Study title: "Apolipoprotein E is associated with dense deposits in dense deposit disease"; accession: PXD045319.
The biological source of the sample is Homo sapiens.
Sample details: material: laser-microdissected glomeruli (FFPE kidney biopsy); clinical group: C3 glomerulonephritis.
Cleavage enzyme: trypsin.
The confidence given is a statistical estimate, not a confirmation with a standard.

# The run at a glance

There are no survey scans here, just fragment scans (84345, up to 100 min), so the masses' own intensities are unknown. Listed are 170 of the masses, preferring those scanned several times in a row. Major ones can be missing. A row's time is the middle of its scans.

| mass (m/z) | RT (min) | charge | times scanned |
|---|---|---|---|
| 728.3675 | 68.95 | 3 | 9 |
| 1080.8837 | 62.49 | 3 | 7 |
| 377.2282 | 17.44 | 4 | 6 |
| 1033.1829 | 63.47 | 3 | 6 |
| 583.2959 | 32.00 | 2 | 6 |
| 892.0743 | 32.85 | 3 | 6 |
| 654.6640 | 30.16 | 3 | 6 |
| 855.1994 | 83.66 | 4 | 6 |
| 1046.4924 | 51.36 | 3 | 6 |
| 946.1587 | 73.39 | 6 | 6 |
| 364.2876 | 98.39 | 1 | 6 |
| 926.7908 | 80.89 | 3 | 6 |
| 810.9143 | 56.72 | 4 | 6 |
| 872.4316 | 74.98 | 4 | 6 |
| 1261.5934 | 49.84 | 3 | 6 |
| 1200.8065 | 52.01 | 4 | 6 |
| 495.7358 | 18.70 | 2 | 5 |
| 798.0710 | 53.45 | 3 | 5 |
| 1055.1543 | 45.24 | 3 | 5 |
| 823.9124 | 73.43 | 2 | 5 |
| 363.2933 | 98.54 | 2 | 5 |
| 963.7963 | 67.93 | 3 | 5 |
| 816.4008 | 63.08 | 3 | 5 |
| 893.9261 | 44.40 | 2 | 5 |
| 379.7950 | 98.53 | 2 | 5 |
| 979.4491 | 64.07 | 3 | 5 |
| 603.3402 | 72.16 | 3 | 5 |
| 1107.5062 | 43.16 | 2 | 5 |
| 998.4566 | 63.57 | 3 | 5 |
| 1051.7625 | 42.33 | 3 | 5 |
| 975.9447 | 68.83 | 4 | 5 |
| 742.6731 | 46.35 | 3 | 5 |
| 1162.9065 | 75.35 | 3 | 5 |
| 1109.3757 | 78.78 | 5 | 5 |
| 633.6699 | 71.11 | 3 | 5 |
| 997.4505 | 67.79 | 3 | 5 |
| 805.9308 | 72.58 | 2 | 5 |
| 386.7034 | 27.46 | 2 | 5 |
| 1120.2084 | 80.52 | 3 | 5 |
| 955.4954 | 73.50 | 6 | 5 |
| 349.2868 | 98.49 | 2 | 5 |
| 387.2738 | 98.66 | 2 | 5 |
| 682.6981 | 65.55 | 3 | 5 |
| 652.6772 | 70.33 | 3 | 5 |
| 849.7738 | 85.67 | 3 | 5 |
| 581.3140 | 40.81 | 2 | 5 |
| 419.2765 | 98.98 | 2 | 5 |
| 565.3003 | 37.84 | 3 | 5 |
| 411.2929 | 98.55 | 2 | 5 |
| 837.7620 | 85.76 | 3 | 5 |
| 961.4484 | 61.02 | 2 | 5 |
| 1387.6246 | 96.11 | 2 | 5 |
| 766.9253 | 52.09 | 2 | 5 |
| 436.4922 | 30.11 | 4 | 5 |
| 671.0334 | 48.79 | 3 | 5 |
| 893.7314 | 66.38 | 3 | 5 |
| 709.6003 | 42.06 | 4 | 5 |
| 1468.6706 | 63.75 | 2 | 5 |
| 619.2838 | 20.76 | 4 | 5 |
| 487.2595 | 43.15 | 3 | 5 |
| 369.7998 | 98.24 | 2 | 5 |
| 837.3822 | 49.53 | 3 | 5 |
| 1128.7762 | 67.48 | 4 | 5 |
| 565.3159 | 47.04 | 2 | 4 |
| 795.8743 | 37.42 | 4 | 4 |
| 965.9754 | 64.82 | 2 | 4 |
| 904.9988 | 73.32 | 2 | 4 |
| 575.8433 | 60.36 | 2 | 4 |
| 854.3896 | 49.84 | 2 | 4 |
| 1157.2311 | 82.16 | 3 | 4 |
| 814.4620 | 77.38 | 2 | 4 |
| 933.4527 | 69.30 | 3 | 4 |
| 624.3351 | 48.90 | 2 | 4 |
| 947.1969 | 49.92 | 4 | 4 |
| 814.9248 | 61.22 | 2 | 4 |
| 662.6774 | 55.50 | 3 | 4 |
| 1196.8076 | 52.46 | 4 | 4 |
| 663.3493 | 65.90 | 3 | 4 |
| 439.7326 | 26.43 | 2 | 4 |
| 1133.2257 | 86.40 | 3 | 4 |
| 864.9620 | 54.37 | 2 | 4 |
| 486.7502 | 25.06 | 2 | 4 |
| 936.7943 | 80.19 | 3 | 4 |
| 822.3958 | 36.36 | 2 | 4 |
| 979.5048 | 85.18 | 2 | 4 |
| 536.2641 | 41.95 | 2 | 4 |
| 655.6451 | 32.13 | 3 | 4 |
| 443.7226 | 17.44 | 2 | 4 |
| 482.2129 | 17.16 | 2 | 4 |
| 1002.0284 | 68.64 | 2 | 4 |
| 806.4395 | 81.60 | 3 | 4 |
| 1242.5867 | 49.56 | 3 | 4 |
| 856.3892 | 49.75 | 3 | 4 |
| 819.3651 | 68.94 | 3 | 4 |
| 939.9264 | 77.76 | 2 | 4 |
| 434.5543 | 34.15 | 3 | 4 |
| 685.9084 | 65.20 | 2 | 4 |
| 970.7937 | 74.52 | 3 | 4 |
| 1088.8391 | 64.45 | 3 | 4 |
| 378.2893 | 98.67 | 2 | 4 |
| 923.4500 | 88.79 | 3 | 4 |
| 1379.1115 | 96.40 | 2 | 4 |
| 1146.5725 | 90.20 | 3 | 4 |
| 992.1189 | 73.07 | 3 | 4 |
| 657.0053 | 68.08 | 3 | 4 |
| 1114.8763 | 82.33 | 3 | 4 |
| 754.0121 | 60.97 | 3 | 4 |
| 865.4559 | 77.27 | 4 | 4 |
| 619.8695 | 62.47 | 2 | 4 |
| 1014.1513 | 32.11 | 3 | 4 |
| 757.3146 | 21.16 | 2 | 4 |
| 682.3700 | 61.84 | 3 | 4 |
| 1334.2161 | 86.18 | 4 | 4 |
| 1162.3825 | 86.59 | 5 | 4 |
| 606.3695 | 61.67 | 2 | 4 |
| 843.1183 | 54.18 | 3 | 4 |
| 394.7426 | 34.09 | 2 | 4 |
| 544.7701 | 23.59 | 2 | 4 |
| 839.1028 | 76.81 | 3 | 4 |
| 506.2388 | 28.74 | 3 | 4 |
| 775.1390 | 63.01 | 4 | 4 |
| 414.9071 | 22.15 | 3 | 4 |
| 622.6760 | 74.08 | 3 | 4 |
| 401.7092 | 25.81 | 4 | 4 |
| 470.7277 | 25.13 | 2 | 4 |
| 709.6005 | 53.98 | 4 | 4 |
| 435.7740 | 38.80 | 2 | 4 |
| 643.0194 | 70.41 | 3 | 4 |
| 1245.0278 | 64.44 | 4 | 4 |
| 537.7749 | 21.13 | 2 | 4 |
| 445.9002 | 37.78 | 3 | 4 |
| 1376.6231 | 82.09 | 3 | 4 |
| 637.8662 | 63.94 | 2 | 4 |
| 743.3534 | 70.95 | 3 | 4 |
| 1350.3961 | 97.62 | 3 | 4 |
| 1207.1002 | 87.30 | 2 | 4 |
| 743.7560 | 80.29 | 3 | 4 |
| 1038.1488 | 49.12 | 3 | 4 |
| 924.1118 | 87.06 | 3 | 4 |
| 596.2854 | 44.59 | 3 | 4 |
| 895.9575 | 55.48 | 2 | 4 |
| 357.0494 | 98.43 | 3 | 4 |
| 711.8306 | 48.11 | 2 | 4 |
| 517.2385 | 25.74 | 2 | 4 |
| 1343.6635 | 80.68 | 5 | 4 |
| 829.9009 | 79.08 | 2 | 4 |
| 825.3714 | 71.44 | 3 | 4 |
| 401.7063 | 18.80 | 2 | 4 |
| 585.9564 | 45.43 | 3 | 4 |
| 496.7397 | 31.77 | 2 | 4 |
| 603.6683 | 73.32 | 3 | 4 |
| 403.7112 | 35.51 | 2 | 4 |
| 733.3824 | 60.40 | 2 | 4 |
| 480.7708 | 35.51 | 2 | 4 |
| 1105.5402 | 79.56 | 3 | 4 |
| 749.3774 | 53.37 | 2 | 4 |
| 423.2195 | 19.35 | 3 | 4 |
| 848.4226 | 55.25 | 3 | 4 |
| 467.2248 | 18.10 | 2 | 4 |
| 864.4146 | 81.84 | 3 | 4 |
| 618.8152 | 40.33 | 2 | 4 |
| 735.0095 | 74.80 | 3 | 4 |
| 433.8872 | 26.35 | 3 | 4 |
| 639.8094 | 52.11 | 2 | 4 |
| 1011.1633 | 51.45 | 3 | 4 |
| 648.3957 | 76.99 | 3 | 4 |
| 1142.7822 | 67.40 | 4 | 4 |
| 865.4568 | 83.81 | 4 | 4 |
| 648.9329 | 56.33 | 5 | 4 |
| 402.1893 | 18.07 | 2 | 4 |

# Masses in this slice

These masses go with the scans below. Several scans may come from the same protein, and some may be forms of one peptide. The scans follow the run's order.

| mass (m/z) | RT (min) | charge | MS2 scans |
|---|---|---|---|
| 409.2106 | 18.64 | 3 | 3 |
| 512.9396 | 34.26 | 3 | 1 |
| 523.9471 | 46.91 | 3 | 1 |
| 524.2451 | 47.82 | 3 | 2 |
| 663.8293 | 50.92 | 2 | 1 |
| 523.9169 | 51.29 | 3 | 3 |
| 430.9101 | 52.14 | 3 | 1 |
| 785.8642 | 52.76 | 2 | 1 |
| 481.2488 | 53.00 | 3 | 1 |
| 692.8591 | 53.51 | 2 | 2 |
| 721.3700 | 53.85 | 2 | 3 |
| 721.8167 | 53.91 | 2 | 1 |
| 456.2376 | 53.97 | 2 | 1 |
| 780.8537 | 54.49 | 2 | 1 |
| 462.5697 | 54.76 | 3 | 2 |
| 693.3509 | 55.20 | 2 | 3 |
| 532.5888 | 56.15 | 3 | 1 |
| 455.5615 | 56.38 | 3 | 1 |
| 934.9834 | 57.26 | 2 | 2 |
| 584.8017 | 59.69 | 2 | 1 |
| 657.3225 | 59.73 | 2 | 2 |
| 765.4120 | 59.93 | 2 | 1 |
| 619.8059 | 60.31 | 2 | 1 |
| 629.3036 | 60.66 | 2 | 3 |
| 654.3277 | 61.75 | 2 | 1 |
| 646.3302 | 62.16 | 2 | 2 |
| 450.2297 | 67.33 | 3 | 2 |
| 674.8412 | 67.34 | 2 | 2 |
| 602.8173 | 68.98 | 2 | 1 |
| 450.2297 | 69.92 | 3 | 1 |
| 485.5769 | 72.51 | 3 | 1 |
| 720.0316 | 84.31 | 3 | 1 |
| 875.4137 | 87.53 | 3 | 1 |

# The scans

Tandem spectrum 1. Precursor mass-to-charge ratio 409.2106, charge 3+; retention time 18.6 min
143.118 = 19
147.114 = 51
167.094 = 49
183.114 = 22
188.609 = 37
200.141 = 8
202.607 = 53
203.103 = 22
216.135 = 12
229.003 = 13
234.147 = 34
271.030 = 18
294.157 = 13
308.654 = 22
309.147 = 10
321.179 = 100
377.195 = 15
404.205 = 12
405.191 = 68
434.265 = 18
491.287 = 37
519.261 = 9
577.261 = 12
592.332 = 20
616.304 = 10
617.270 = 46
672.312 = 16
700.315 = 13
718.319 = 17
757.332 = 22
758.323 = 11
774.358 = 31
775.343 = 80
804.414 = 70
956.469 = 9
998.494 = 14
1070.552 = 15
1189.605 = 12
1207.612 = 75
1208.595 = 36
Assignment: QVH[Carbamidomethyl]PDTGISSK
Posterior probability: 85%
Alternatives: other, 15%
From: Histone H2B type 1-J (H2BC11, P06899) (or a close relative)
Peak annotations: y1 (147.114) | a2 (200.141) | b3-18^2 (202.607) | y2-18 (216.135) | y2 (234.147) | internal VH[Carbamidomethyl] (294.157) | y3 (321.179) | b3-18 (404.205) | b3-17 (405.191) | y4 (434.265) | y5 (491.287) | y6 (592.332) | b5-17 (617.270) | b6-17 (718.319) | b7-18 (774.358) | b7-17 (775.343) | y8 (804.414) | y9 (998.494)

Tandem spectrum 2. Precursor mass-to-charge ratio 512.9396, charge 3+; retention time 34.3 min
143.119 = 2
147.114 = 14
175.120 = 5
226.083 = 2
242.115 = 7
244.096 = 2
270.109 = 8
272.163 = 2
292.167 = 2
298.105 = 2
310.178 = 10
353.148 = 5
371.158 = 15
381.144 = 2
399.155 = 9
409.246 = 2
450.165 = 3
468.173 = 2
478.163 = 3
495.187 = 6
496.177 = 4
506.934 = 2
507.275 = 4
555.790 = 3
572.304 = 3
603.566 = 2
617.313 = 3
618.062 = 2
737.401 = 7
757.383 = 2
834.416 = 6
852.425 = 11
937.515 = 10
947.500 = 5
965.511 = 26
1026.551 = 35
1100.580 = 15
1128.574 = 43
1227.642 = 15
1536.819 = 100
Assignment: SRK[Methyl]ESYSIYVYK
Posterior probability: 30%
Alternatives: SRKE[Methyl]SYSIYVYK, 5%; other, 65%
From: Histone H2B type 1-J (H2BC11, P06899) (or a close relative), if the peptide is right
Peak annotations (first sequence): y1 (147.114) | y2-18 (292.167) | y2 (310.178) | y3 (409.246) | parent-18^3 (506.934) | b9-18^2 (555.790) | b7-18 (834.416) | b7 (852.425) | a8 (937.515) | b8-18 (947.500) | b8 (965.511) | a9 (1100.580) | b9 (1128.574) | b10 (1227.642) | parent (1536.819)

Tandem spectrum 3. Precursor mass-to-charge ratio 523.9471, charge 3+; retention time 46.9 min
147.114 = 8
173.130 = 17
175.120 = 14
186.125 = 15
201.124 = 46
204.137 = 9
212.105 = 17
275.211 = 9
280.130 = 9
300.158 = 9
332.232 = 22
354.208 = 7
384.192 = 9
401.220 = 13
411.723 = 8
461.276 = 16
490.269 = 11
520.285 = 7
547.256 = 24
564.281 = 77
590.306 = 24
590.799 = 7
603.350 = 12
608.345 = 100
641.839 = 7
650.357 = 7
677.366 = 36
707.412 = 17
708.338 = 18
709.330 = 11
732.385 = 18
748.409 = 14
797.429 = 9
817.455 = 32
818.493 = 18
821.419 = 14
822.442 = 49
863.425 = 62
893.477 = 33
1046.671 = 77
Assignment: KGTNYLADVFEK[Carbamidomethyl]K
Posterior probability: 60%
Alternatives: KGTNYLADVFE[Carbamidomethyl]KK, 5%; KGTNYLADVFEKK[Carbamidomethyl], 5%; other, 30%
From: Protein S100-A7 (S100A7, P31151), if the peptide is right
Peak annotations (first sequence): y1 (147.114) | b2 (186.125) | internal LAD (300.158) | y2 (332.232) | y5^2 (354.208) | b4-17 (384.192) | b4 (401.220) | y6^2 (411.723) | y3 (461.276) | b5-17 (547.256) | b5 (564.281) | y4 (608.345) | b6 (677.366) | y5 (707.412) | b7 (748.409) | y6 (822.442) | b8 (863.425) | y7 (893.477)

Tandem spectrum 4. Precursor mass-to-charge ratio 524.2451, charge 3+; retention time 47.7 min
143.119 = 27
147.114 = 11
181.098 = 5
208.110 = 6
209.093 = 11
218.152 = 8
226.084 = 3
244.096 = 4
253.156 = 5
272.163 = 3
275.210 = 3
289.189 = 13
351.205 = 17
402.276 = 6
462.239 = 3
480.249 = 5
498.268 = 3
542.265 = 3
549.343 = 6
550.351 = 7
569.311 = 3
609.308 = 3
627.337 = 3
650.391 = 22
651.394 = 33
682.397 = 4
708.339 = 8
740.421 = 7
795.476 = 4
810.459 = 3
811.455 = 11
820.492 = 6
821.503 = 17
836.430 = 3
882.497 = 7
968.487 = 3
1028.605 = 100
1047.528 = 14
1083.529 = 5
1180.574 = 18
Assignment: ENFPN[Deamidated]FLSAC[Carbamidomethyl]DKK
Posterior probability: 90%
From: Protein S100-A7 (S100A7, P31151) (or a close relative)
Peak annotations: y1 (147.114) | b2-18 (226.084) | b2 (244.096) | y2 (275.210) | y9^2 (542.265) | y6 (708.339) | y8 (968.487) | y9 (1083.529) | y10 (1180.574)

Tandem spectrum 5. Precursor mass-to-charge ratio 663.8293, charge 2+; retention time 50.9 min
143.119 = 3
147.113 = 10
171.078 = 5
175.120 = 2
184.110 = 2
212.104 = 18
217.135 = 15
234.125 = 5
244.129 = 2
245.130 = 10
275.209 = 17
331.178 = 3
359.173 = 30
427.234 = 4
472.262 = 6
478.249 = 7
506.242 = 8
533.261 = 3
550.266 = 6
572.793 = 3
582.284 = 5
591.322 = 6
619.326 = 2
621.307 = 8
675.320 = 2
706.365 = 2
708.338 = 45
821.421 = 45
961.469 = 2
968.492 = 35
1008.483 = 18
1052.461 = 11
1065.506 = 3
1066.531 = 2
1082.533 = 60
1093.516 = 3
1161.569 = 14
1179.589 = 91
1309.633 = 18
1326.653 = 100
Compared with scan 4, this peptide measures about 244.07 Da lighter. Shared peaks include scan 4's y1, y2, y6 and y8.
Assignment: FPNFLSAC[Carbamidomethyl]DKK
Posterior probability: 99%
From: Protein S100-A7 (S100A7, P31151) (or a close relative)
Peak annotations: y1 (147.113) | internal PN-28 (184.110) | internal PN (212.104) | a2 (217.135) | internal DK (244.129) | b2 (245.130) | y2 (275.209) | a3 (331.178) | b3 (359.173) | a4 (478.249) | b4 (506.242) | y9-17^2 (533.261) | y4 (550.266) | b5 (619.326) | y5 (621.307) | b6 (706.365) | y6 (708.338) | y7 (821.421) | y8 (968.492) | b9 (1052.461) | y9-17 (1065.506) | y9 (1082.533) | y10-18 (1161.569) | y10 (1179.589) | parent (1326.653)

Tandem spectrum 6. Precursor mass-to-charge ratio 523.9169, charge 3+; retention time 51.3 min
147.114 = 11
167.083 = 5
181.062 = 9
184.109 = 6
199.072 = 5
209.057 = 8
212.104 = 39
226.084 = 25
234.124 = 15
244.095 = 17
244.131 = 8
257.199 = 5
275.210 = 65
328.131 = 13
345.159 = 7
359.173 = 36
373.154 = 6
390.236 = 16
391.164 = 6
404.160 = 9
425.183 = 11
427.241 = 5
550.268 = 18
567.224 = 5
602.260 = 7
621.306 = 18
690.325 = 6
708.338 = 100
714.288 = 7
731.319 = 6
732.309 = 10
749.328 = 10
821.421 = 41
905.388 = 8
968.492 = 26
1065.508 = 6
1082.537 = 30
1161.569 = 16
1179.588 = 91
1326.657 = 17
Relative to scan 4, the neutral mass is about 0.98 Da lighter. Recurring here: that scan's b2, y1, y2, y6 and y8. Moved by the same mass: scan 4's y9 to 1082.537, y10 to 1179.588.
Assignment: ENFPNFLSAC[Carbamidomethyl]DKK
Posterior probability: 99%
From: Protein S100-A7 (S100A7, P31151) (or a close relative)
Peak annotations: y1 (147.114) | internal PN-28 (184.109) | internal PN (212.104) | b2-18 (226.084) | b2 (244.095) | internal DK (244.131) | y2-18 (257.199) | y2 (275.210) | internal NFP (359.173) | b3-18 (373.154) | y3 (390.236) | b3 (391.164) | internal C[Carbamidomethyl]DK (404.160) | y4 (550.268) | b5 (602.260) | y5 (621.306) | y6-18 (690.325) | y6 (708.338) | b6-18 (731.319) | b6-17 (732.309) | b6 (749.328) | y7 (821.421) | y8 (968.492) | y9-17 (1065.508) | y9 (1082.537) | y10-18 (1161.569) | y10 (1179.588) | y11 (1326.657)

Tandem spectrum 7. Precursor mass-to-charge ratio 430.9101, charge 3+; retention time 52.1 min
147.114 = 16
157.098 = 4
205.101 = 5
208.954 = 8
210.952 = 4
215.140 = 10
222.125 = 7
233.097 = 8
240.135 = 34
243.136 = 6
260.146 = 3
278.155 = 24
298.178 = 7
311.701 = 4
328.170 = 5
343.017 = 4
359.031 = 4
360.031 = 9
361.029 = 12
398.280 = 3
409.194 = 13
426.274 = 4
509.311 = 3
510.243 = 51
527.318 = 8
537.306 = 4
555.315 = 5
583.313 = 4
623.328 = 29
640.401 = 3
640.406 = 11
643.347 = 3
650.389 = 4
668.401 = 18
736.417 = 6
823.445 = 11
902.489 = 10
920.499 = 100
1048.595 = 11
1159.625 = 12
Assignment: IEKPSLLTMMK
Posterior probability: 99%
From: Protein S100-A7 (S100A7, P31151) (or a close relative)
Peak annotations: y1 (147.114) | y3^2 (205.101) | a2 (215.140) | internal TM (233.097) | b2 (243.136) | y2-18 (260.146) | y2 (278.155) | internal PSL (298.178) | y3 (409.194) | internal KPSL (426.274) | y4 (510.243) | a5 (527.318) | b5-18 (537.306) | b5 (555.315) | y5 (623.328) | a6 (640.406) | internal PSLLTM (643.347) | b6-18 (650.389) | b6 (668.401) | y6 (736.417) | y7 (823.445) | y8-18 (902.489) | y8 (920.499) | y9 (1048.595) | y10-18 (1159.625)

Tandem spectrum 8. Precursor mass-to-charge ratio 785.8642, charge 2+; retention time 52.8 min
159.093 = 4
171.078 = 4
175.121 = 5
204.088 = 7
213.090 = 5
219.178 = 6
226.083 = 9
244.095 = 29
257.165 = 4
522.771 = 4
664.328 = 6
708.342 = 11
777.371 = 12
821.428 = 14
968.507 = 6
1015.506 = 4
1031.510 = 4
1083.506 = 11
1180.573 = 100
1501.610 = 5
The same neutral mass as scan 4, in a different charge state, but 5 min later. The peaks in common include scan 4's b2, y6, y8 and y10.
Assignment: ENFPN[Deamidated]FLSAC[Carbamidomethyl]DKK
Posterior probability: 90%
From: Protein S100-A7 (S100A7, P31151) (or a close relative)
Peak annotations: internal PN[Deamidated] (213.090) | b2-18 (226.083) | b2 (244.095) | y11^2 (664.328) | y6 (708.342) | y7 (821.428) | y8 (968.507) | y10 (1180.573)

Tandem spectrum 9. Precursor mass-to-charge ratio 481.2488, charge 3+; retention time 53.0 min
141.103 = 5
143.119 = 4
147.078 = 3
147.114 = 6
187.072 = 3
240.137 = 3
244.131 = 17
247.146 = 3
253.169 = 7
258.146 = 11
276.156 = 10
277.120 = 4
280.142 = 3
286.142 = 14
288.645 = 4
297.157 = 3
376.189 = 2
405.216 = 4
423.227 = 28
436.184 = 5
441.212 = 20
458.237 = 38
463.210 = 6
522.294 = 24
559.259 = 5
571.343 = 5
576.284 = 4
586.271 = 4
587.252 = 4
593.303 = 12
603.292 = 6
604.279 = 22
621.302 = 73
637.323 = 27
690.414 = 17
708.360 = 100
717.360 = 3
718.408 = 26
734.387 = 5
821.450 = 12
Assignment: [Carbamidomethyl]-KGTNYLADVFEK
Posterior probability: 70%
Alternatives: other, 30%
From: Protein S100-A7 (S100A7, P31151), if the peptide is right
Peak annotations: y1 (147.114) | internal AD (187.072) | internal VF (247.146) | y2-18 (258.146) | y2 (276.156) | internal FE (277.120) | internal ADV (286.142) | internal VFE (376.189) | y3-18 (405.216) | y3 (423.227) | internal GTNY (436.184) | b4-17 (441.212) | b4 (458.237) | y4 (522.294) | a5 (593.303) | b5-18 (603.292) | b5-17 (604.279) | b5 (621.302) | y5 (637.323) | y6 (708.360) | b6-17 (717.360) | b6 (734.387) | y7 (821.450)

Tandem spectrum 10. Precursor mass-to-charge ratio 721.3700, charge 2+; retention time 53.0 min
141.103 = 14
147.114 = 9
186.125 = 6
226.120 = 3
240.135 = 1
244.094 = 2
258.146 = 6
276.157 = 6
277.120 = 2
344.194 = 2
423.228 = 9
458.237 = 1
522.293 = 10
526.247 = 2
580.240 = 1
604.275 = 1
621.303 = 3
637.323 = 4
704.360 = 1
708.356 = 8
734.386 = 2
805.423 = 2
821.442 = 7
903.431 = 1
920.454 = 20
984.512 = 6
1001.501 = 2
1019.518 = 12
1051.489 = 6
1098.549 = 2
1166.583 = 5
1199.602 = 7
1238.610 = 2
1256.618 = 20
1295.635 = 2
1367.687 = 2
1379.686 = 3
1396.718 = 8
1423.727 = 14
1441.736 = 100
Assignment: [Carbamidomethyl]-KGTNYLADVFEK
Posterior probability: 70%
Alternatives: K[Carbamidomethyl]GTNYLADVFEK, 20%
From: Protein S100-A7 (S100A7, P31151)
Peak annotations (first sequence): y1 (147.114) | b1 (186.125) | b2-17 (226.120) | y2-18 (258.146) | y2 (276.157) | internal FE (277.120) | b3 (344.194) | y3 (423.228) | b4 (458.237) | y4 (522.293) | b5-17 (604.275) | b5 (621.303) | y5 (637.323) | y6 (708.356) | b6 (734.386) | b7 (805.423) | y7 (821.442) | b8-17 (903.431) | b8 (920.454) | y8 (984.512) | b9-18 (1001.501) | b9 (1019.518) | y9 (1098.549) | b10 (1166.583) | y10 (1199.602) | y11-18 (1238.610) | y11 (1256.618) | b11 (1295.635) | parent (1441.736)

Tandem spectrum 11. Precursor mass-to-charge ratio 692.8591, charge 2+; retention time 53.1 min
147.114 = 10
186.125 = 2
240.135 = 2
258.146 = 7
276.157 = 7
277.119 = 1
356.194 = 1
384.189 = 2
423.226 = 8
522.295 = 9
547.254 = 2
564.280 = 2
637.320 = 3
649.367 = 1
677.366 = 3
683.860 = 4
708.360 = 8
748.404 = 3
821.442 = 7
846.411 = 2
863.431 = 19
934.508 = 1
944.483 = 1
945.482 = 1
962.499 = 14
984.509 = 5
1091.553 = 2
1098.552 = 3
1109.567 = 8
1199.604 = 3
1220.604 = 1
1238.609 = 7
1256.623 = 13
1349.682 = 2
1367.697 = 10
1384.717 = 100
Assignment: KGTNYLADVFEK
Posterior probability: 99%
From: Protein S100-A7 (S100A7, P31151)
Peak annotations: y1 (147.114) | b2 (186.125) | y2-18 (258.146) | y2 (276.157) | internal FE (277.119) | b4-17 (384.189) | y3 (423.226) | y4 (522.295) | b5-17 (547.254) | b5 (564.280) | y5 (637.320) | a6 (649.367) | b6 (677.366) | parent-18^2 (683.860) | y6 (708.360) | b7 (748.404) | y7 (821.442) | b8-17 (846.411) | b8 (863.431) | a9 (934.508) | b9-18 (944.483) | b9-18 isotope (945.482) | b9 (962.499) | y8 (984.509) | b10-18 (1091.553) | y9 (1098.552) | b10 (1109.567) | y10 (1199.604) | b11-18 (1220.604) | b11 (1238.609) | y11 (1256.623) | parent (1384.717)

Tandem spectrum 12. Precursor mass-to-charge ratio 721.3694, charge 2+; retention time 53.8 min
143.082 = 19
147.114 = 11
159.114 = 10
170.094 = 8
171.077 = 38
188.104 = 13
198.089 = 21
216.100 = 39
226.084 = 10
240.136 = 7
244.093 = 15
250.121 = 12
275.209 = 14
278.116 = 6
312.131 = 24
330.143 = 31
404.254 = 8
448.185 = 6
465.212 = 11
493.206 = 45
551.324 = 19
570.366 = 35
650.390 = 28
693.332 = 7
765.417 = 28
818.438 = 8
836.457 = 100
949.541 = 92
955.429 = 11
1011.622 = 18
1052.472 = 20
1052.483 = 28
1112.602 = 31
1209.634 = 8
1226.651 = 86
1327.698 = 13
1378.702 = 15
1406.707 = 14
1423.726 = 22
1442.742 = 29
Assignment: [Carbamidomethyl]-GTNYLADVFEKK
Posterior probability: 85%
Alternatives: other, 15%
From: Protein S100-A7 (S100A7, P31151)
Peak annotations: y1 (147.114) | a2 (188.104) | b2-18 (198.089) | b2 (216.100) | internal NY-28 (250.121) | y2 (275.209) | internal NY (278.116) | b3-18 (312.131) | b3 (330.143) | y3 (404.254) | a4 (465.212) | b4 (493.206) | y4 (551.324) | y5 (650.390) | y6 (765.417) | y7-18 (818.438) | y7 (836.457) | y8 (949.541) | y9 (1112.602) | y10-17 (1209.634) | y10 (1226.651) | y11 (1327.698)

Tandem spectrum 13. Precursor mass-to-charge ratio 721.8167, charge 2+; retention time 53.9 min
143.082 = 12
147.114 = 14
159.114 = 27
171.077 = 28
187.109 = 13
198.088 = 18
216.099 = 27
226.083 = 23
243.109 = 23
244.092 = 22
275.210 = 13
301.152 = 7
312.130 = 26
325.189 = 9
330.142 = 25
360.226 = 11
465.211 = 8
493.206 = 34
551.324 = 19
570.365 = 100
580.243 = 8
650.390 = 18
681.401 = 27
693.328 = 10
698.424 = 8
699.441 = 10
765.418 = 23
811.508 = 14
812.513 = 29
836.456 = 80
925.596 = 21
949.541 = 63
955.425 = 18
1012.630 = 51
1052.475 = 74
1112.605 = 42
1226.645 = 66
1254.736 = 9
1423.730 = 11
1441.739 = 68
Relative to scan 4, the neutral mass is about 128.09 Da lighter. Shared peaks include scan 4's b2 and y1. Shifted by that mass: scan 4's y6 to 580.243 (y5 here), y9 to 955.425 (y8 here), y10 to 1052.475 (y9 here).
Assignment: ENFPN[Deamidated]FLSAC[Carbamidomethyl]DK
Posterior probability: 98%
From: Protein S100-A7 (S100A7, P31151) (or a close relative)
Peak annotations: y1 (147.114) | a2 (216.099) | b2-18 (226.083) | b2 (244.092) | y4 (493.206) | y5 (580.243) | y6 (693.328) | y8 (955.425) | y9 (1052.475)

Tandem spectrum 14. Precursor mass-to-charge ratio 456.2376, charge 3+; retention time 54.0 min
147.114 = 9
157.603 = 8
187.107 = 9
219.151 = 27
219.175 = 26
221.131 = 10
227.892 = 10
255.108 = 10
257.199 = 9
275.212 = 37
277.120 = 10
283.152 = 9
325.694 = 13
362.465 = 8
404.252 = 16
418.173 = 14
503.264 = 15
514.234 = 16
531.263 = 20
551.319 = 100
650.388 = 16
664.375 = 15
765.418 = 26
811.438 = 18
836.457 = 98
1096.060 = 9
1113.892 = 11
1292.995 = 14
Relative to scan 12, this peptide measures about 75.03 Da lighter. Shared peaks include that scan's y1, y2, y3, y4, y5, y6 and y7. Moved by the same mass: scan 12's b3 to 255.108, b4 to 418.173.
Assignment: GT[Dehydrated]NYLADVFEKK
Posterior probability: 85%
Alternatives: other, 15%
From: Protein S100-A7 (S100A7, P31151)
Peak annotations: y1 (147.114) | b3 (255.108) | y2-18 (257.199) | y2 (275.212) | internal FE (277.120) | y5^2 (325.694) | y3 (404.252) | b4 (418.173) | a5 (503.264) | b5-17 (514.234) | b5 (531.263) | y4 (551.319) | y5 (650.388) | y6 (765.418) | y7 (836.457)

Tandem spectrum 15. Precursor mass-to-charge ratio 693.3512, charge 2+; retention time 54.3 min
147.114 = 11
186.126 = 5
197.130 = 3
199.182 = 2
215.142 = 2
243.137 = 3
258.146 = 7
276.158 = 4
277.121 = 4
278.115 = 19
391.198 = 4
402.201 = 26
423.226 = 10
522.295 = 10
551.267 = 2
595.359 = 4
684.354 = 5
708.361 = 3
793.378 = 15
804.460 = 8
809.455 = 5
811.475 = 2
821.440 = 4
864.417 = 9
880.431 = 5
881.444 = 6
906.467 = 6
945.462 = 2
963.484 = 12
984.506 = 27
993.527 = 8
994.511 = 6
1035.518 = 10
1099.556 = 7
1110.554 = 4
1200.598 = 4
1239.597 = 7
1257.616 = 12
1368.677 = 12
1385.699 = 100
Compared with scan 11, the neutral mass is about 0.98 Da heavier. Shared peaks include scan 11's b2, y1, y2, y3, y4, y6, y7 and y8. Shifted by that mass: scan 11's b8 to 864.417, b9 to 963.484, b10 to 1110.554, b11 to 1239.597, y10 to 1200.598.
Assignment: KGTN[Deamidated]YLADVFEK
Posterior probability: 99%
From: Protein S100-A7 (S100A7, P31151)
Peak annotations: y1 (147.114) | b2 (186.126) | y2-18 (258.146) | y2 (276.158) | internal FE (277.121) | b4 (402.201) | y3 (423.226) | y4 (522.295) | parent-18^2 (684.354) | y6 (708.361) | y7 (821.440) | b8 (864.417) | b9 (963.484) | y8 (984.506) | b10 (1110.554) | y10 (1200.598) | b11 (1239.597) | y11 (1257.616) | parent (1385.699)

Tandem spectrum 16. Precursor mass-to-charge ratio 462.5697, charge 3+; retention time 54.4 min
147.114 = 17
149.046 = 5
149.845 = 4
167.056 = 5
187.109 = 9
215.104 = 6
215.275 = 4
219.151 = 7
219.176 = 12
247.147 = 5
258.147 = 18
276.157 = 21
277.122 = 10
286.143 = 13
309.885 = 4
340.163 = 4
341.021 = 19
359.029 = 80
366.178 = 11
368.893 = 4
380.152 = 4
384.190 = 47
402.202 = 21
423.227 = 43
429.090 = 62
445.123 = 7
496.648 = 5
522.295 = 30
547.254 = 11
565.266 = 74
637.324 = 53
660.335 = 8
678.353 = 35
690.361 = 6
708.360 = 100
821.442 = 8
The same neutral mass as scan 15, at another charge and at about the same time. Shared peaks include that scan's b4, y1, y2, y3, y4, y6 and y7.
Assignment: KGTN[Deamidated]YLADVFEK
Posterior probability: 95%
From: Protein S100-A7 (S100A7, P31151)
Peak annotations: y1 (147.114) | internal DV-28 (187.109) | internal DV (215.104) | internal VF-28 (219.151) | internal VF (247.147) | y2-18 (258.147) | y2 (276.157) | internal FE (277.122) | internal ADV (286.143) | b4-18 (384.190) | b4 (402.202) | y3 (423.227) | y4 (522.295) | b5-18 (547.254) | b5 (565.266) | y5 (637.324) | b6-18 (660.335) | b6 (678.353) | y6 (708.360) | y7 (821.442)

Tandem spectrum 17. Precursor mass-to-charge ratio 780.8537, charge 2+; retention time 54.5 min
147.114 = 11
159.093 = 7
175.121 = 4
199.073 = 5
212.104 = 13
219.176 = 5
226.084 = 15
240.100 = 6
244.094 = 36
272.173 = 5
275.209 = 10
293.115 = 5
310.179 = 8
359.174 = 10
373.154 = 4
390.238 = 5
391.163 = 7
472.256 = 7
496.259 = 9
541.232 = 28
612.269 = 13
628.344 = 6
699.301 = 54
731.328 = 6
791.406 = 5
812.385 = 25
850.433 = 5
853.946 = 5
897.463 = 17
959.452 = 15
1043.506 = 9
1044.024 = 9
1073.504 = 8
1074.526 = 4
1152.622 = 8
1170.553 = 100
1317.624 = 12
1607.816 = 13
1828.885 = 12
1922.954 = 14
Against scan 6, the neutral mass is about 9.04 Da lighter. The peaks in common include scan 6's b2, b3, y1, y2 and y3. Shifted by that mass: that scan's y4 to 541.232, y5 to 612.269, y6 to 699.301, y7 to 812.385, y8 to 959.452.
Assignment: ENFPNFLSAC[Trioxidation]DKK
Posterior probability: 90%
From: Protein S100-A7 (S100A7, P31151) (or a close relative)
Peak annotations: y1 (147.114) | internal PN (212.104) | b2-18 (226.084) | b2 (244.094) | y2 (275.209) | internal NFP (359.174) | b3-18 (373.154) | y3 (390.238) | b3 (391.163) | internal PNFL (472.256) | y4 (541.232) | y5 (612.269) | y6 (699.301) | y7 (812.385) | y8 (959.452) | y9 (1073.504) | y10 (1170.553) | y11 (1317.624)

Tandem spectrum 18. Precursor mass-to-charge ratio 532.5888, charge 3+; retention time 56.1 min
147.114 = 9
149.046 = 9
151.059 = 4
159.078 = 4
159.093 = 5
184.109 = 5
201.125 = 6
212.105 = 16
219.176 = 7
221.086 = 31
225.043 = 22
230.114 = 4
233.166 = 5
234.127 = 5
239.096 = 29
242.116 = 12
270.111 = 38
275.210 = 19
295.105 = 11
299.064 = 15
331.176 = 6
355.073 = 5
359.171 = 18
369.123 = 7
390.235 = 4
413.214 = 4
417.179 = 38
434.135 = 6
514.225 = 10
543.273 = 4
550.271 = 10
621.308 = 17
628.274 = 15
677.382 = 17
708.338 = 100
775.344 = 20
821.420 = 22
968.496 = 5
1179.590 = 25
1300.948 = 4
Compared with scan 6, the neutral mass is about 26.02 Da heavier. Shared peaks include scan 6's y2, y3, y4, y5, y6, y7, y8 and y10. Moved by the same mass: scan 6's b2 to 270.111, b3 to 417.179, b5 to 628.274, b6 to 775.344.
Assignment: [Delta:H(2)C(2)]-ENFPNFLSAC[Carbamidomethyl]DKK
Posterior probability: 90%
From: Protein S100-A7 (S100A7, P31151) (or a close relative)
Peak annotations: y1 (147.114) | internal SA (159.078) | internal PN-28 (184.109) | internal LS (201.125) | internal PN (212.105) | a2 (242.116) | b2 (270.111) | y2 (275.210) | internal NFP (359.171) | y3 (390.235) | b3 (417.179) | internal SAC[Carbamidomethyl]D (434.135) | b4 (514.225) | y4 (550.271) | y5 (621.308) | b5 (628.274) | y6 (708.338) | b6 (775.344) | y7 (821.420) | y8 (968.496) | y10 (1179.590)

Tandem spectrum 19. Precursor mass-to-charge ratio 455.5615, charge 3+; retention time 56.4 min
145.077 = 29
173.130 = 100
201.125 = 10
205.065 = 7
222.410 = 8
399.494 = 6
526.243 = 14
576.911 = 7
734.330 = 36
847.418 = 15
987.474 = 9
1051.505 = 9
Assignment: SIIGM[Oxidation]IDMFH[Carbamidomethyl]K
Posterior probability: 35%
Alternatives: other, 65%
From: Protein S100-A7 (S100A7, P31151) (or a close relative), if the peptide is right
Peak annotations: a2 (173.130) | b2 (201.125) | internal GM[Oxidation] (205.065) | y8^2 (526.243) | y5 (734.330) | y6 (847.418) | y8-64 (987.474)

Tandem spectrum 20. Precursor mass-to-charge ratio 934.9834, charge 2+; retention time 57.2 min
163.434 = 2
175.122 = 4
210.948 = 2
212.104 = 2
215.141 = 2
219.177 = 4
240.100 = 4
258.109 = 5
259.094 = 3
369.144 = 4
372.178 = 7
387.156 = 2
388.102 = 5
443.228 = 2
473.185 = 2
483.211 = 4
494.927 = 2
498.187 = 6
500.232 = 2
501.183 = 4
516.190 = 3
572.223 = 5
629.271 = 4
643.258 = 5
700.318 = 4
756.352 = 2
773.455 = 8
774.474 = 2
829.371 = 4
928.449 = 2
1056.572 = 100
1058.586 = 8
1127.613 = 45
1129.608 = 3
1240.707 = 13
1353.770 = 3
Assignment: EQEELLAPADGTVELVR
Posterior probability: 99%
From: Thymidine phosphorylase (TYMP, P19971)
Peak annotations: y1 (175.122) | b2-18 (240.100) | b2 (258.109) | internal EE (259.094) | b3-18 (369.144) | internal EEL (372.178) | b3 (387.156) | b4-18 (498.187) | b4 (516.190) | b5 (629.271) | y7 (773.455) | y10 (1056.572) | y11 (1127.613) | y12 (1240.707) | y13 (1353.770)

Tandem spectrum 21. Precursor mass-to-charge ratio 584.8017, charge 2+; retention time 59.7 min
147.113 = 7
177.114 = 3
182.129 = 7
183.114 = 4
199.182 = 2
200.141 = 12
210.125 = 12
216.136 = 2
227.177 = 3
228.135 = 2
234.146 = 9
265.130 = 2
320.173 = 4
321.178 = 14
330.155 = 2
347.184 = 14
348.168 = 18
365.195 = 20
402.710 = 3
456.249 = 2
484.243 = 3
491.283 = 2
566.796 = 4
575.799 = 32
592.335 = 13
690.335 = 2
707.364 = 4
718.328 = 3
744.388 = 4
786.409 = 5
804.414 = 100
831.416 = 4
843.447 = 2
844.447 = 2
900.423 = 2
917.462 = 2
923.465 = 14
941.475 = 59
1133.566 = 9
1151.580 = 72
Compared with scan 1, the neutral mass is about 57.02 Da lighter. Shared peaks include that scan's y1, y2, y3, y5, y6 and y8. Shifted by that mass: that scan's y9 to 941.475.
Assignment: QVHPDTGISSK
Posterior probability: 99%
From: Histone H2B type 1-J (H2BC11, P06899) (or a close relative)
Peak annotations: y1 (147.113) | a2 (200.141) | b2-18 (210.125) | y2-18 (216.136) | b2 (228.135) | y2 (234.146) | y3 (321.178) | b3-18 (347.184) | b3-17 (348.168) | b3 (365.195) | y8^2 (402.710) | internal PDTGI (484.243) | y5 (491.283) | parent-18^2 (575.799) | y6 (592.335) | y7-17 (690.335) | y7 (707.364) | y8-18 (786.409) | y8 (804.414) | y9-18 (923.465) | y9 (941.475)

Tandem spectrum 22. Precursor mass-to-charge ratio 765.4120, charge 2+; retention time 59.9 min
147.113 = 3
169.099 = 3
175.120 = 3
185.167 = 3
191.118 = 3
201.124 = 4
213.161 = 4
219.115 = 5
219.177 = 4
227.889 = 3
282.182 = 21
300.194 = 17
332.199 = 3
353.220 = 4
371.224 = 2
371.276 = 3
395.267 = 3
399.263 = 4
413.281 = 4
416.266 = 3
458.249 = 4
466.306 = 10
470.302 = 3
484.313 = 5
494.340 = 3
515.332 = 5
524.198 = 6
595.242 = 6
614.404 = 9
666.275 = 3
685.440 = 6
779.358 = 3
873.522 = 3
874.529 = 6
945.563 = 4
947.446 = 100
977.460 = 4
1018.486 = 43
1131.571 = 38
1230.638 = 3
Assignment: VSLVLAPALAAC[Carbamidomethyl]GC[Carbamidomethyl]K
Posterior probability: 99%
From: Thymidine phosphorylase (TYMP, P19971)
Peak annotations: y1 (147.113) | b2-18 (169.099) | internal LV-28 (185.167) | internal SL (201.124) | internal LV (213.161) | b3-18 (282.182) | b3 (300.194) | internal LAPA (353.220) | b4 (399.263) | internal SLVL (413.281) | b5-18 (494.340) | y4 (524.198) | y5 (595.242) | y6 (666.275) | y7 (779.358) | y9 (947.446) | y10 (1018.486) | y11 (1131.571) | y12 (1230.638)
Another precursor seems to contribute: AFLEVNEEGSEAAASTAVVIAGR (3+), giving y1 (175.120) | b2 (219.115) | b3 (332.199) | y4 (416.266) | y5 (515.332) | y6 (614.404) | y7 (685.440) | y9 (873.522)

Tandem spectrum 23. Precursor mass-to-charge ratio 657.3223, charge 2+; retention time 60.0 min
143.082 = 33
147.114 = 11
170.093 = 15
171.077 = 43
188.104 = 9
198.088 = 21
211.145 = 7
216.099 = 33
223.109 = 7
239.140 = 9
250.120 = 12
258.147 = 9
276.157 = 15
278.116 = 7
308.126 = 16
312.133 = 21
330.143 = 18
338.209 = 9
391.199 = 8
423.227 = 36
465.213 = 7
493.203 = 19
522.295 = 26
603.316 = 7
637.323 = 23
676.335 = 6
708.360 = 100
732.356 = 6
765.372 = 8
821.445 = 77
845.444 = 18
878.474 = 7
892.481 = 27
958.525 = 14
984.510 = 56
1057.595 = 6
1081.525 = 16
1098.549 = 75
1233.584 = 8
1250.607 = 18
Relative to scan 11, the neutral mass is about 71.07 Da lighter. Shared peaks include scan 11's y2, y3, y4, y5, y6, y7, y8 and y9. Shifted by that mass: that scan's b5 to 493.203 (b4 here).
Assignment: [Carbamidomethyl]-GTNYLADVFEK
Posterior probability: 70%
Alternatives: other, 30%
From: Protein S100-A7 (S100A7, P31151), if the peptide is right
Peak annotations: y1 (147.114) | a2 (188.104) | b2-18 (198.088) | b2 (216.099) | internal NY-28 (250.120) | y2-18 (258.147) | y2 (276.157) | internal NY (278.116) | b3-18 (312.133) | b3 (330.143) | internal NYL (391.199) | y3 (423.227) | a4 (465.213) | b4 (493.203) | y4 (522.295) | y5 (637.323) | y6 (708.360) | y7 (821.445) | y8 (984.510) | y9-17 (1081.525) | y9 (1098.549)

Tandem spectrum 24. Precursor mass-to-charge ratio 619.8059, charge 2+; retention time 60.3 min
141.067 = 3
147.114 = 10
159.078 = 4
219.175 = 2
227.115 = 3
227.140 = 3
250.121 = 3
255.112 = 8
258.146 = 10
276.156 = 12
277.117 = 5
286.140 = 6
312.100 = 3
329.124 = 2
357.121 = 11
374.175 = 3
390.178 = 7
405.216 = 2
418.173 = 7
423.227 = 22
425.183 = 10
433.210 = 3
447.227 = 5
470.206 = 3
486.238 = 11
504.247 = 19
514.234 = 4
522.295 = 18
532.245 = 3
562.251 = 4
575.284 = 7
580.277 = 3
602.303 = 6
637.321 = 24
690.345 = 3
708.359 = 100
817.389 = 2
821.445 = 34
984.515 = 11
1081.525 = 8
Compared with scan 14, this peptide measures about 128.09 Da lighter. The peaks in common include scan 14's b3, b4 and y1. Moved by the same mass: scan 14's y3 to 276.156 (y2 here), y4 to 423.227 (y3 here), y5 to 522.295 (y4 here), y6 to 637.321 (y5 here), y7 to 708.359 (y6 here).
Assignment: GT[Dehydrated]NYLADVFEK
Posterior probability: 85%
Alternatives: other, 15%
From: Protein S100-A7 (S100A7, P31151)
Peak annotations: b2 (141.067) | y1 (147.114) | a3 (227.115) | b3 (255.112) | y2-18 (258.146) | y2 (276.156) | internal FE (277.117) | internal ADV (286.140) | a4 (390.178) | y3-18 (405.216) | b4 (418.173) | y3 (423.227) | internal ADVF (433.210) | b5-17 (514.234) | y4 (522.295) | b6 (602.303) | y5 (637.321) | y6-18 (690.345) | y6 (708.359) | y7 (821.445) | y8 (984.515) | y9-17 (1081.525)

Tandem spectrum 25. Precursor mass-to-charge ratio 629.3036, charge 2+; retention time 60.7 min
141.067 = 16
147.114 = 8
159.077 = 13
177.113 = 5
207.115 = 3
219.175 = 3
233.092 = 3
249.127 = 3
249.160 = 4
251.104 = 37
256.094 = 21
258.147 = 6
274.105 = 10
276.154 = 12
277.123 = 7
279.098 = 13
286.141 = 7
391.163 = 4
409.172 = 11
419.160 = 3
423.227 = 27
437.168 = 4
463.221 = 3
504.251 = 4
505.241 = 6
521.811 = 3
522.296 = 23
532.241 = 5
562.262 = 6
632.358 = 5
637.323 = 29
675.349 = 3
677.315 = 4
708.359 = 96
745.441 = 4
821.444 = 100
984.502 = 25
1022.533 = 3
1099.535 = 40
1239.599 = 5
Relative to scan 16, this peptide measures about 128.09 Da lighter. Shared peaks include scan 16's y1, y2, y3, y4, y5, y6 and y7. Shifted by that mass: that scan's b4 to 274.105 (b3 here), b5 to 437.168 (b4 here).
Assignment: GTN[Deamidated]YLADVFEK
Posterior probability: 99%
From: Protein S100-A7 (S100A7, P31151)
Peak annotations: b2-18 (141.067) | y1 (147.114) | b2 (159.077) | internal N[Deamidated]Y-28 (251.104) | b3-18 (256.094) | y2-18 (258.147) | b3 (274.105) | y2 (276.154) | internal N[Deamidated]Y (279.098) | internal ADV (286.141) | a4 (409.172) | b4-18 (419.160) | y3 (423.227) | b4 (437.168) | internal N[Deamidated]YLA (463.221) | y4 (522.296) | b5-18 (532.241) | y5 (637.323) | y6 (708.359) | y7 (821.444) | y8 (984.502) | y9 (1099.535)

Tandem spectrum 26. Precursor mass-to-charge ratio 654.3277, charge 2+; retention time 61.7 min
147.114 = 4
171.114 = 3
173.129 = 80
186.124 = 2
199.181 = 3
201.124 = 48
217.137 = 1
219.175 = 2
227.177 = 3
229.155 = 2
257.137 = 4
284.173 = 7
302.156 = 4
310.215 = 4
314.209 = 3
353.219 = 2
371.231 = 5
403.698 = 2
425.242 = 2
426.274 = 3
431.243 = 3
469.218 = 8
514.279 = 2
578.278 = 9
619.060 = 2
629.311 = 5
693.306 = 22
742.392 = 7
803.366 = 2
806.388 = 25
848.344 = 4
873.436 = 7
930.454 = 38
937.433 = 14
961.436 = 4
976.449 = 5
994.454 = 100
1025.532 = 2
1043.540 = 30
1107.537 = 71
Assignment: SIIGMIDM[Oxidation]FHK
Posterior probability: 99%
From: Protein S100-A7 (S100A7, P31151) (or a close relative)
Peak annotations: y1 (147.114) | internal IG (171.114) | a2 (173.129) | internal II-28 (199.181) | b2 (201.124) | internal II (227.177) | y2 (284.173) | internal IGM (302.156) | b3 (314.209) | b4-18 (353.219) | b4 (371.231) | y6^2 (403.698) | y3 (431.243) | y7^2 (469.218) | y4-64 (514.279) | y4 (578.278) | y5-64 (629.311) | y5 (693.306) | y6-64 (742.392) | y6 (806.388) | y7-64 (873.436) | y8-64 (930.454) | y7 (937.433) | y8-18 (976.449) | y8 (994.454) | y9-64 (1043.540) | y9 (1107.537)

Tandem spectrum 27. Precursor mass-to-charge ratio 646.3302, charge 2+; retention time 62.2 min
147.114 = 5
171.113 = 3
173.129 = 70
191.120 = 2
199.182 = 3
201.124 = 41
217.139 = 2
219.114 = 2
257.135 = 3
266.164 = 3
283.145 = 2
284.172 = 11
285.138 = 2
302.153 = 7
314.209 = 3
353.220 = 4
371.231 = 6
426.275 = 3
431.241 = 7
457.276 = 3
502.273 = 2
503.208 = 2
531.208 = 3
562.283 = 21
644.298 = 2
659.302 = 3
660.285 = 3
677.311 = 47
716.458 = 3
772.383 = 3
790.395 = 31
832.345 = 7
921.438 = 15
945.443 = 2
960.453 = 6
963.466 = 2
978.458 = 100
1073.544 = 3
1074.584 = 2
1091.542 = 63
Compared with scan 26, the neutral mass is about 16.00 Da lighter. Recurring here: that scan's b2, b3, b4, y1, y2 and y3. Moved by the same mass: scan 26's y4 to 562.283, y5 to 677.311, y6 to 790.395, y7 to 921.438, y8 to 978.458.
Assignment: SIIGMIDMFHK
Posterior probability: 99%
From: Protein S100-A7 (S100A7, P31151) (or a close relative)
Peak annotations: y1 (147.114) | internal IG (171.113) | a2 (173.129) | b2 (201.124) | y2-18 (266.164) | y2 (284.172) | internal FH (285.138) | internal IGM (302.153) | b3 (314.209) | b4-18 (353.220) | b4 (371.231) | y3 (431.241) | b5 (502.273) | internal DMFH (531.208) | y4 (562.283) | y5-18 (659.302) | y5-17 (660.285) | y5 (677.311) | y6-18 (772.383) | y6 (790.395) | y7 (921.438) | y8-18 (960.453) | y8 (978.458) | y9 (1091.542)

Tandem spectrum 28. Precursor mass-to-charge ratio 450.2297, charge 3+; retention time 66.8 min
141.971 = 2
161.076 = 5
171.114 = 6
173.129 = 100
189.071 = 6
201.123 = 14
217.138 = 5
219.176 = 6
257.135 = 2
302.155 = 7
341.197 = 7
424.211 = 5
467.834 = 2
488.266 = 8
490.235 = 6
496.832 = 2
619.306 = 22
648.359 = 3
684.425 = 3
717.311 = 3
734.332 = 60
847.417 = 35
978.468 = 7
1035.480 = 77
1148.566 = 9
Relative to scan 27, this peptide measures about 57.02 Da heavier. The peaks in common include scan 27's b2. Moved by the same mass: scan 27's y2 to 341.197, y3 to 488.266, y4 to 619.306, y5 to 734.332, y6 to 847.417.
Assignment: SIIGMIDMFH[Carbamidomethyl]K
Posterior probability: 70%
Alternatives: other, 30%
From: Protein S100-A7 (S100A7, P31151) (or a close relative), if the peptide is right
Peak annotations: internal GM-28 (161.076) | internal IG (171.114) | a2 (173.129) | internal GM (189.071) | b2 (201.123) | internal IGM (302.155) | y2 (341.197) | y6^2 (424.211) | y3 (488.266) | y4 (619.306) | y5-17 (717.311) | y5 (734.332) | y6 (847.417) | y7 (978.468) | y8 (1035.480) | y9 (1148.566)

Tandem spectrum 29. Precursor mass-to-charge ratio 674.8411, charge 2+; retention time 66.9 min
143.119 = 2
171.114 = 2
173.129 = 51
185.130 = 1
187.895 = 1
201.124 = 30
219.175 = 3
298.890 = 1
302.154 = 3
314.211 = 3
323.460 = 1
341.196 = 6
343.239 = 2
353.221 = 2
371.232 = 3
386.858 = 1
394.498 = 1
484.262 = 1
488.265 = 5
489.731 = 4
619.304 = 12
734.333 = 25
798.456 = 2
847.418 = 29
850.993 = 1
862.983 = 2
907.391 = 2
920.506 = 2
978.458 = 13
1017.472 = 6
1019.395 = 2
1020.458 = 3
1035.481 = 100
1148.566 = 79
Against scan 27, the neutral mass is about 57.02 Da heavier. Shared peaks include that scan's b2, b3 and b4. Shifted by that mass: that scan's y2 to 341.196, y3 to 488.265, y4 to 619.304, y5 to 734.333, y6 to 847.418.
Assignment: SIIGMIDMFH[Carbamidomethyl]K
Posterior probability: 75%
Alternatives: other, 25%
From: Protein S100-A7 (S100A7, P31151) (or a close relative), if the peptide is right
Peak annotations: internal IG-28 (143.119) | internal IG (171.114) | a2 (173.129) | b2 (201.124) | internal IGM (302.154) | b3 (314.211) | y2 (341.196) | b4-18 (353.221) | b4 (371.232) | b5-18 (484.262) | y3 (488.265) | y7^2 (489.731) | y4 (619.304) | y5 (734.333) | y6 (847.418) | y7 (978.458) | y8-18 (1017.472) | y8 (1035.481) | y9 (1148.566)

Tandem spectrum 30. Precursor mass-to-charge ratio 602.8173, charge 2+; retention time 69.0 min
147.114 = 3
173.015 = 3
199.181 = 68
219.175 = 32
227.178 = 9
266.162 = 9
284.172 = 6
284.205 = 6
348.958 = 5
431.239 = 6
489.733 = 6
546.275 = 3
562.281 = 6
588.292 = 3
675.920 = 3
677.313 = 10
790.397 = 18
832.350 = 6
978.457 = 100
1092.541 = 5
Compared with scan 27, this peptide measures about 87.03 Da lighter. Recurring here: that scan's y1, y2, y3, y4, y5, y6 and y8. Moved by the same mass: that scan's b3 to 227.178 (b2 here).
Assignment: IIGMIDMFHK
Posterior probability: 99%
From: Protein S100-A7 (S100A7, P31151) (or a close relative)
Peak annotations: y1 (147.114) | a2 (199.181) | b2 (227.178) | y2-18 (266.162) | y2 (284.172) | y3 (431.239) | y8^2 (489.733) | y9^2 (546.275) | y4 (562.281) | y5 (677.313) | y6 (790.397) | y8 (978.457)

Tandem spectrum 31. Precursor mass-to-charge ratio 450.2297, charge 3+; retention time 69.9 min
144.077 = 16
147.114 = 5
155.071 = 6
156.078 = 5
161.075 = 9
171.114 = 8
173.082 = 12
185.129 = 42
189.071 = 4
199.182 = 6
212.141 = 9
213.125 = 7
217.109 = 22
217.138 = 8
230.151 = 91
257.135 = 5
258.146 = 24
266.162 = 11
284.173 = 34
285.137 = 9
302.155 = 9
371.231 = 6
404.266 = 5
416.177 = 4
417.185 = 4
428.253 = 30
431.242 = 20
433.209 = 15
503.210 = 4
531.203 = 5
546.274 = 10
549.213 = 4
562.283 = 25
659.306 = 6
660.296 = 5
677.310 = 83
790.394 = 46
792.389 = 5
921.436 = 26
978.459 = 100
Compared with scan 27, the neutral mass is about 57.02 Da heavier. Shared peaks include that scan's y1, y2, y3, y4, y5, y6, y7 and y8. Moved by the same mass: that scan's b2 to 258.146, b3 to 371.231, b4 to 428.253.
Assignment: [Carbamidomethyl]-SIIGMIDMFHK
Posterior probability: 70%
Alternatives: other, 30%
From: Protein S100-A7 (S100A7, P31151) (or a close relative), if the peptide is right
Peak annotations: y1 (147.114) | internal GM-28 (161.075) | internal IG (171.114) | internal GM (189.071) | a2 (230.151) | b2 (258.146) | y2-18 (266.162) | y2 (284.173) | internal FH (285.137) | internal IGM (302.155) | b3 (371.231) | internal MFH (416.177) | internal GMID (417.185) | b4 (428.253) | y3 (431.242) | internal DMFH (531.203) | y9^2 (546.274) | y4 (562.283) | y5-18 (659.306) | y5 (677.310) | y6 (790.394) | y7 (921.436) | y8 (978.459)

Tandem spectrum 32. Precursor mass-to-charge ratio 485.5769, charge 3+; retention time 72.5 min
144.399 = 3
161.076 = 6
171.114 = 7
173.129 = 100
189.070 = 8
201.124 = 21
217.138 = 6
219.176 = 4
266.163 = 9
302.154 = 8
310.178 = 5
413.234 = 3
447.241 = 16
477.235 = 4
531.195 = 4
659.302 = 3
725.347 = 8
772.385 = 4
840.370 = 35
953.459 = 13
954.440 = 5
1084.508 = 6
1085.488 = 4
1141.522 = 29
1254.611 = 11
Against scan 27, this peptide measures about 163.06 Da heavier. Recurring here: scan 27's b2. Moved by the same mass: that scan's y1 to 310.178 (y2 here), y2 to 447.241 (y3 here), y4 to 725.347 (y5 here), y5 to 840.370 (y6 here), y6 to 953.459 (y7 here).
Assignment: SIIGMIDMFHKY
Posterior probability: 99%
From: Protein S100-A7 (S100A7, P31151) (or a close relative)
Peak annotations: internal GM-28 (161.076) | internal IG (171.114) | a2 (173.129) | internal GM (189.070) | b2 (201.124) | internal HK (266.163) | internal IGM (302.154) | y2 (310.178) | internal FHK (413.234) | y3 (447.241) | y7^2 (477.235) | y5 (725.347) | y6 (840.370) | y7 (953.459) | y8 (1084.508) | y9 (1141.522) | y10 (1254.611)

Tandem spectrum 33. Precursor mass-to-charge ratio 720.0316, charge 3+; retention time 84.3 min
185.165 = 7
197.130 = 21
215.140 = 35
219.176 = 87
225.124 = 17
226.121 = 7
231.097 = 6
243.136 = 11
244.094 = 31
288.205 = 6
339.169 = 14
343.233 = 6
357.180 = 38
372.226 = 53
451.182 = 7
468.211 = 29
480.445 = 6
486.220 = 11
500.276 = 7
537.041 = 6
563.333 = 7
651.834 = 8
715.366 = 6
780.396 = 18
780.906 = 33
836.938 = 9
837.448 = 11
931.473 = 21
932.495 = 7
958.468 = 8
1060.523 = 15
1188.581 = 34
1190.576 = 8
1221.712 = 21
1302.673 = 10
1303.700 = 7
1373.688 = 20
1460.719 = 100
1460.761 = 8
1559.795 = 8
Assignment: ELNELVSAIEEHFFQPQK
Posterior probability: 99%
From: Phosphopentomutase (PGM2, Q96G03)
Peak annotations: a2 (215.140) | b2-18 (225.124) | internal QP (226.121) | b2 (243.136) | internal NE (244.094) | b3-18 (339.169) | b3 (357.180) | y3 (372.226) | b4-18 (468.211) | b4 (486.220) | y4 (500.276) | y10^2 (651.834) | y13^2 (780.396) | y14^2 (836.938) | y7 (931.473) | y16^2 (958.468) | y8 (1060.523) | y10 (1302.673) | y11 (1373.688) | y12 (1460.719) | y13 (1559.795)

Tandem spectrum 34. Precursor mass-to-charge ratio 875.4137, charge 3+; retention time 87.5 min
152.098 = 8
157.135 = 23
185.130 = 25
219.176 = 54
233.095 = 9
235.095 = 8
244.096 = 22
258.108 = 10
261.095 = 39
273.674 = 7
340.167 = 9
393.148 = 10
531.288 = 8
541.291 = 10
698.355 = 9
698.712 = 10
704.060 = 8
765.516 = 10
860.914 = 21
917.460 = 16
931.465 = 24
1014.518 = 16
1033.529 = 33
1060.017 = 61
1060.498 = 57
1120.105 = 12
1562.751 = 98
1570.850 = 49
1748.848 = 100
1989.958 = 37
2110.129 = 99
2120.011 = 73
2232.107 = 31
Assignment: RPAVYTSVC[Carbamidomethyl]HYLDWIQEIMEN
Posterior probability: 90%
From: Kallikrein-9 (KLK9, Q9UKQ9)
Peak annotations: y2-18 (244.096) | y3 (393.148) | b15^2 (931.465) | b17^2 (1060.017) | b13 (1562.751) | b14 (1748.848) | b18 (2232.107)

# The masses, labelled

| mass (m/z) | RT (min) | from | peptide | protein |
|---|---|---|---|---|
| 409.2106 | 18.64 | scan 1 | QVH[Carbamidomethyl]PDTGISSK | H2BC11 (or a close relative) |
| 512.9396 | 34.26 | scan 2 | SRK[Methyl]ESYSIYVYK (only a guess) | H2BC11 (or a close relative), if the peptide is right |
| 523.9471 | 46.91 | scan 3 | KGTNYLADVFEK[Carbamidomethyl]K (uncertain) | S100A7, if the peptide is right |
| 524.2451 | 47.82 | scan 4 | ENFPN[Deamidated]FLSAC[Carbamidomethyl]DKK | S100A7 (or a close relative) |
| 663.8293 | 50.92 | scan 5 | FPNFLSAC[Carbamidomethyl]DKK | S100A7 (or a close relative) |
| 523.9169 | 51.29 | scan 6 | ENFPNFLSAC[Carbamidomethyl]DKK | S100A7 (or a close relative) |
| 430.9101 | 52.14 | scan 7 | IEKPSLLTMMK | S100A7 (or a close relative) |
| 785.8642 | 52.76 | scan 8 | ENFPN[Deamidated]FLSAC[Carbamidomethyl]DKK | S100A7 (or a close relative) |
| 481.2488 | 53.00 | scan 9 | [Carbamidomethyl]-KGTNYLADVFEK (uncertain) | S100A7, if the peptide is right |
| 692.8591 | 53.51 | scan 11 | KGTNYLADVFEK | S100A7 |
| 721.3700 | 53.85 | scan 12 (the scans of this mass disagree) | [Carbamidomethyl]-GTNYLADVFEKK | S100A7 |
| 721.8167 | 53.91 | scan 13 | ENFPN[Deamidated]FLSAC[Carbamidomethyl]DK | S100A7 (or a close relative) |
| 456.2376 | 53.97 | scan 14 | GT[Dehydrated]NYLADVFEKK | S100A7 |
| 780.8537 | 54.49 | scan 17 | ENFPNFLSAC[Trioxidation]DKK | S100A7 (or a close relative) |
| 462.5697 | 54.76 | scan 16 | KGTN[Deamidated]YLADVFEK | S100A7 |
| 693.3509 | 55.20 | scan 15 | KGTN[Deamidated]YLADVFEK | S100A7 |
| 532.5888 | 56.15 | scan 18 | [Delta:H(2)C(2)]-ENFPNFLSAC[Carbamidomethyl]DKK | S100A7 (or a close relative) |
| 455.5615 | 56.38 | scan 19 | SIIGM[Oxidation]IDMFH[Carbamidomethyl]K (only a guess) | S100A7 (or a close relative), if the peptide is right |
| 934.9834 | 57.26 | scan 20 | EQEELLAPADGTVELVR | TYMP |
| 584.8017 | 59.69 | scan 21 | QVHPDTGISSK | H2BC11 (or a close relative) |
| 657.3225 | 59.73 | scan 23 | [Carbamidomethyl]-GTNYLADVFEK (uncertain) | S100A7, if the peptide is right |
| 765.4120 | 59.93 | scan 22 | VSLVLAPALAAC[Carbamidomethyl]GC[Carbamidomethyl]K | TYMP |
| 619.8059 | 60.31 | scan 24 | GT[Dehydrated]NYLADVFEK | S100A7 |
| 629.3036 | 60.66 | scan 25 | GTN[Deamidated]YLADVFEK | S100A7 |
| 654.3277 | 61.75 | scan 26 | SIIGMIDM[Oxidation]FHK | S100A7 (or a close relative) |
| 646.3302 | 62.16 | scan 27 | SIIGMIDMFHK | S100A7 (or a close relative) |
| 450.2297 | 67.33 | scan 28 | SIIGMIDMFH[Carbamidomethyl]K (uncertain) | S100A7 (or a close relative), if the peptide is right |
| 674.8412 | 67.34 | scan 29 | SIIGMIDMFH[Carbamidomethyl]K (uncertain) | S100A7 (or a close relative), if the peptide is right |
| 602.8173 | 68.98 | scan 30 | IIGMIDMFHK | S100A7 (or a close relative) |
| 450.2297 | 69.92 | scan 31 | [Carbamidomethyl]-SIIGMIDMFHK (uncertain) | S100A7 (or a close relative), if the peptide is right |
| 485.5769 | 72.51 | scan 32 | SIIGMIDMFHKY | S100A7 (or a close relative) |
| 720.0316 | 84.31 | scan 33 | ELNELVSAIEEHFFQPQK | PGM2 |
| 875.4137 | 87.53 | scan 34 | RPAVYTSVC[Carbamidomethyl]HYLDWIQEIMEN | KLK9 |

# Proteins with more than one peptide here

- Scans 4, 5, 6, 7, 8, 10, 11, 12, 13, 14, 15, 16, 17, 18, 24, 25, 26, 27, 30 and 32: 10 peptides of Protein S100-A7 (S100A7, P31151). These scans cover residues 9-20 and 27-62 of its 101 residues. 7 of the peptides could also come from a close relative. Scans 3, 9, 19, 23, 28, 29 and 31 may belong here too.
- Scans 20 and 22: 2 peptides of Thymidine phosphorylase (TYMP, P19971). These scans cover residues 125-139 and 377-393 of its 482 residues.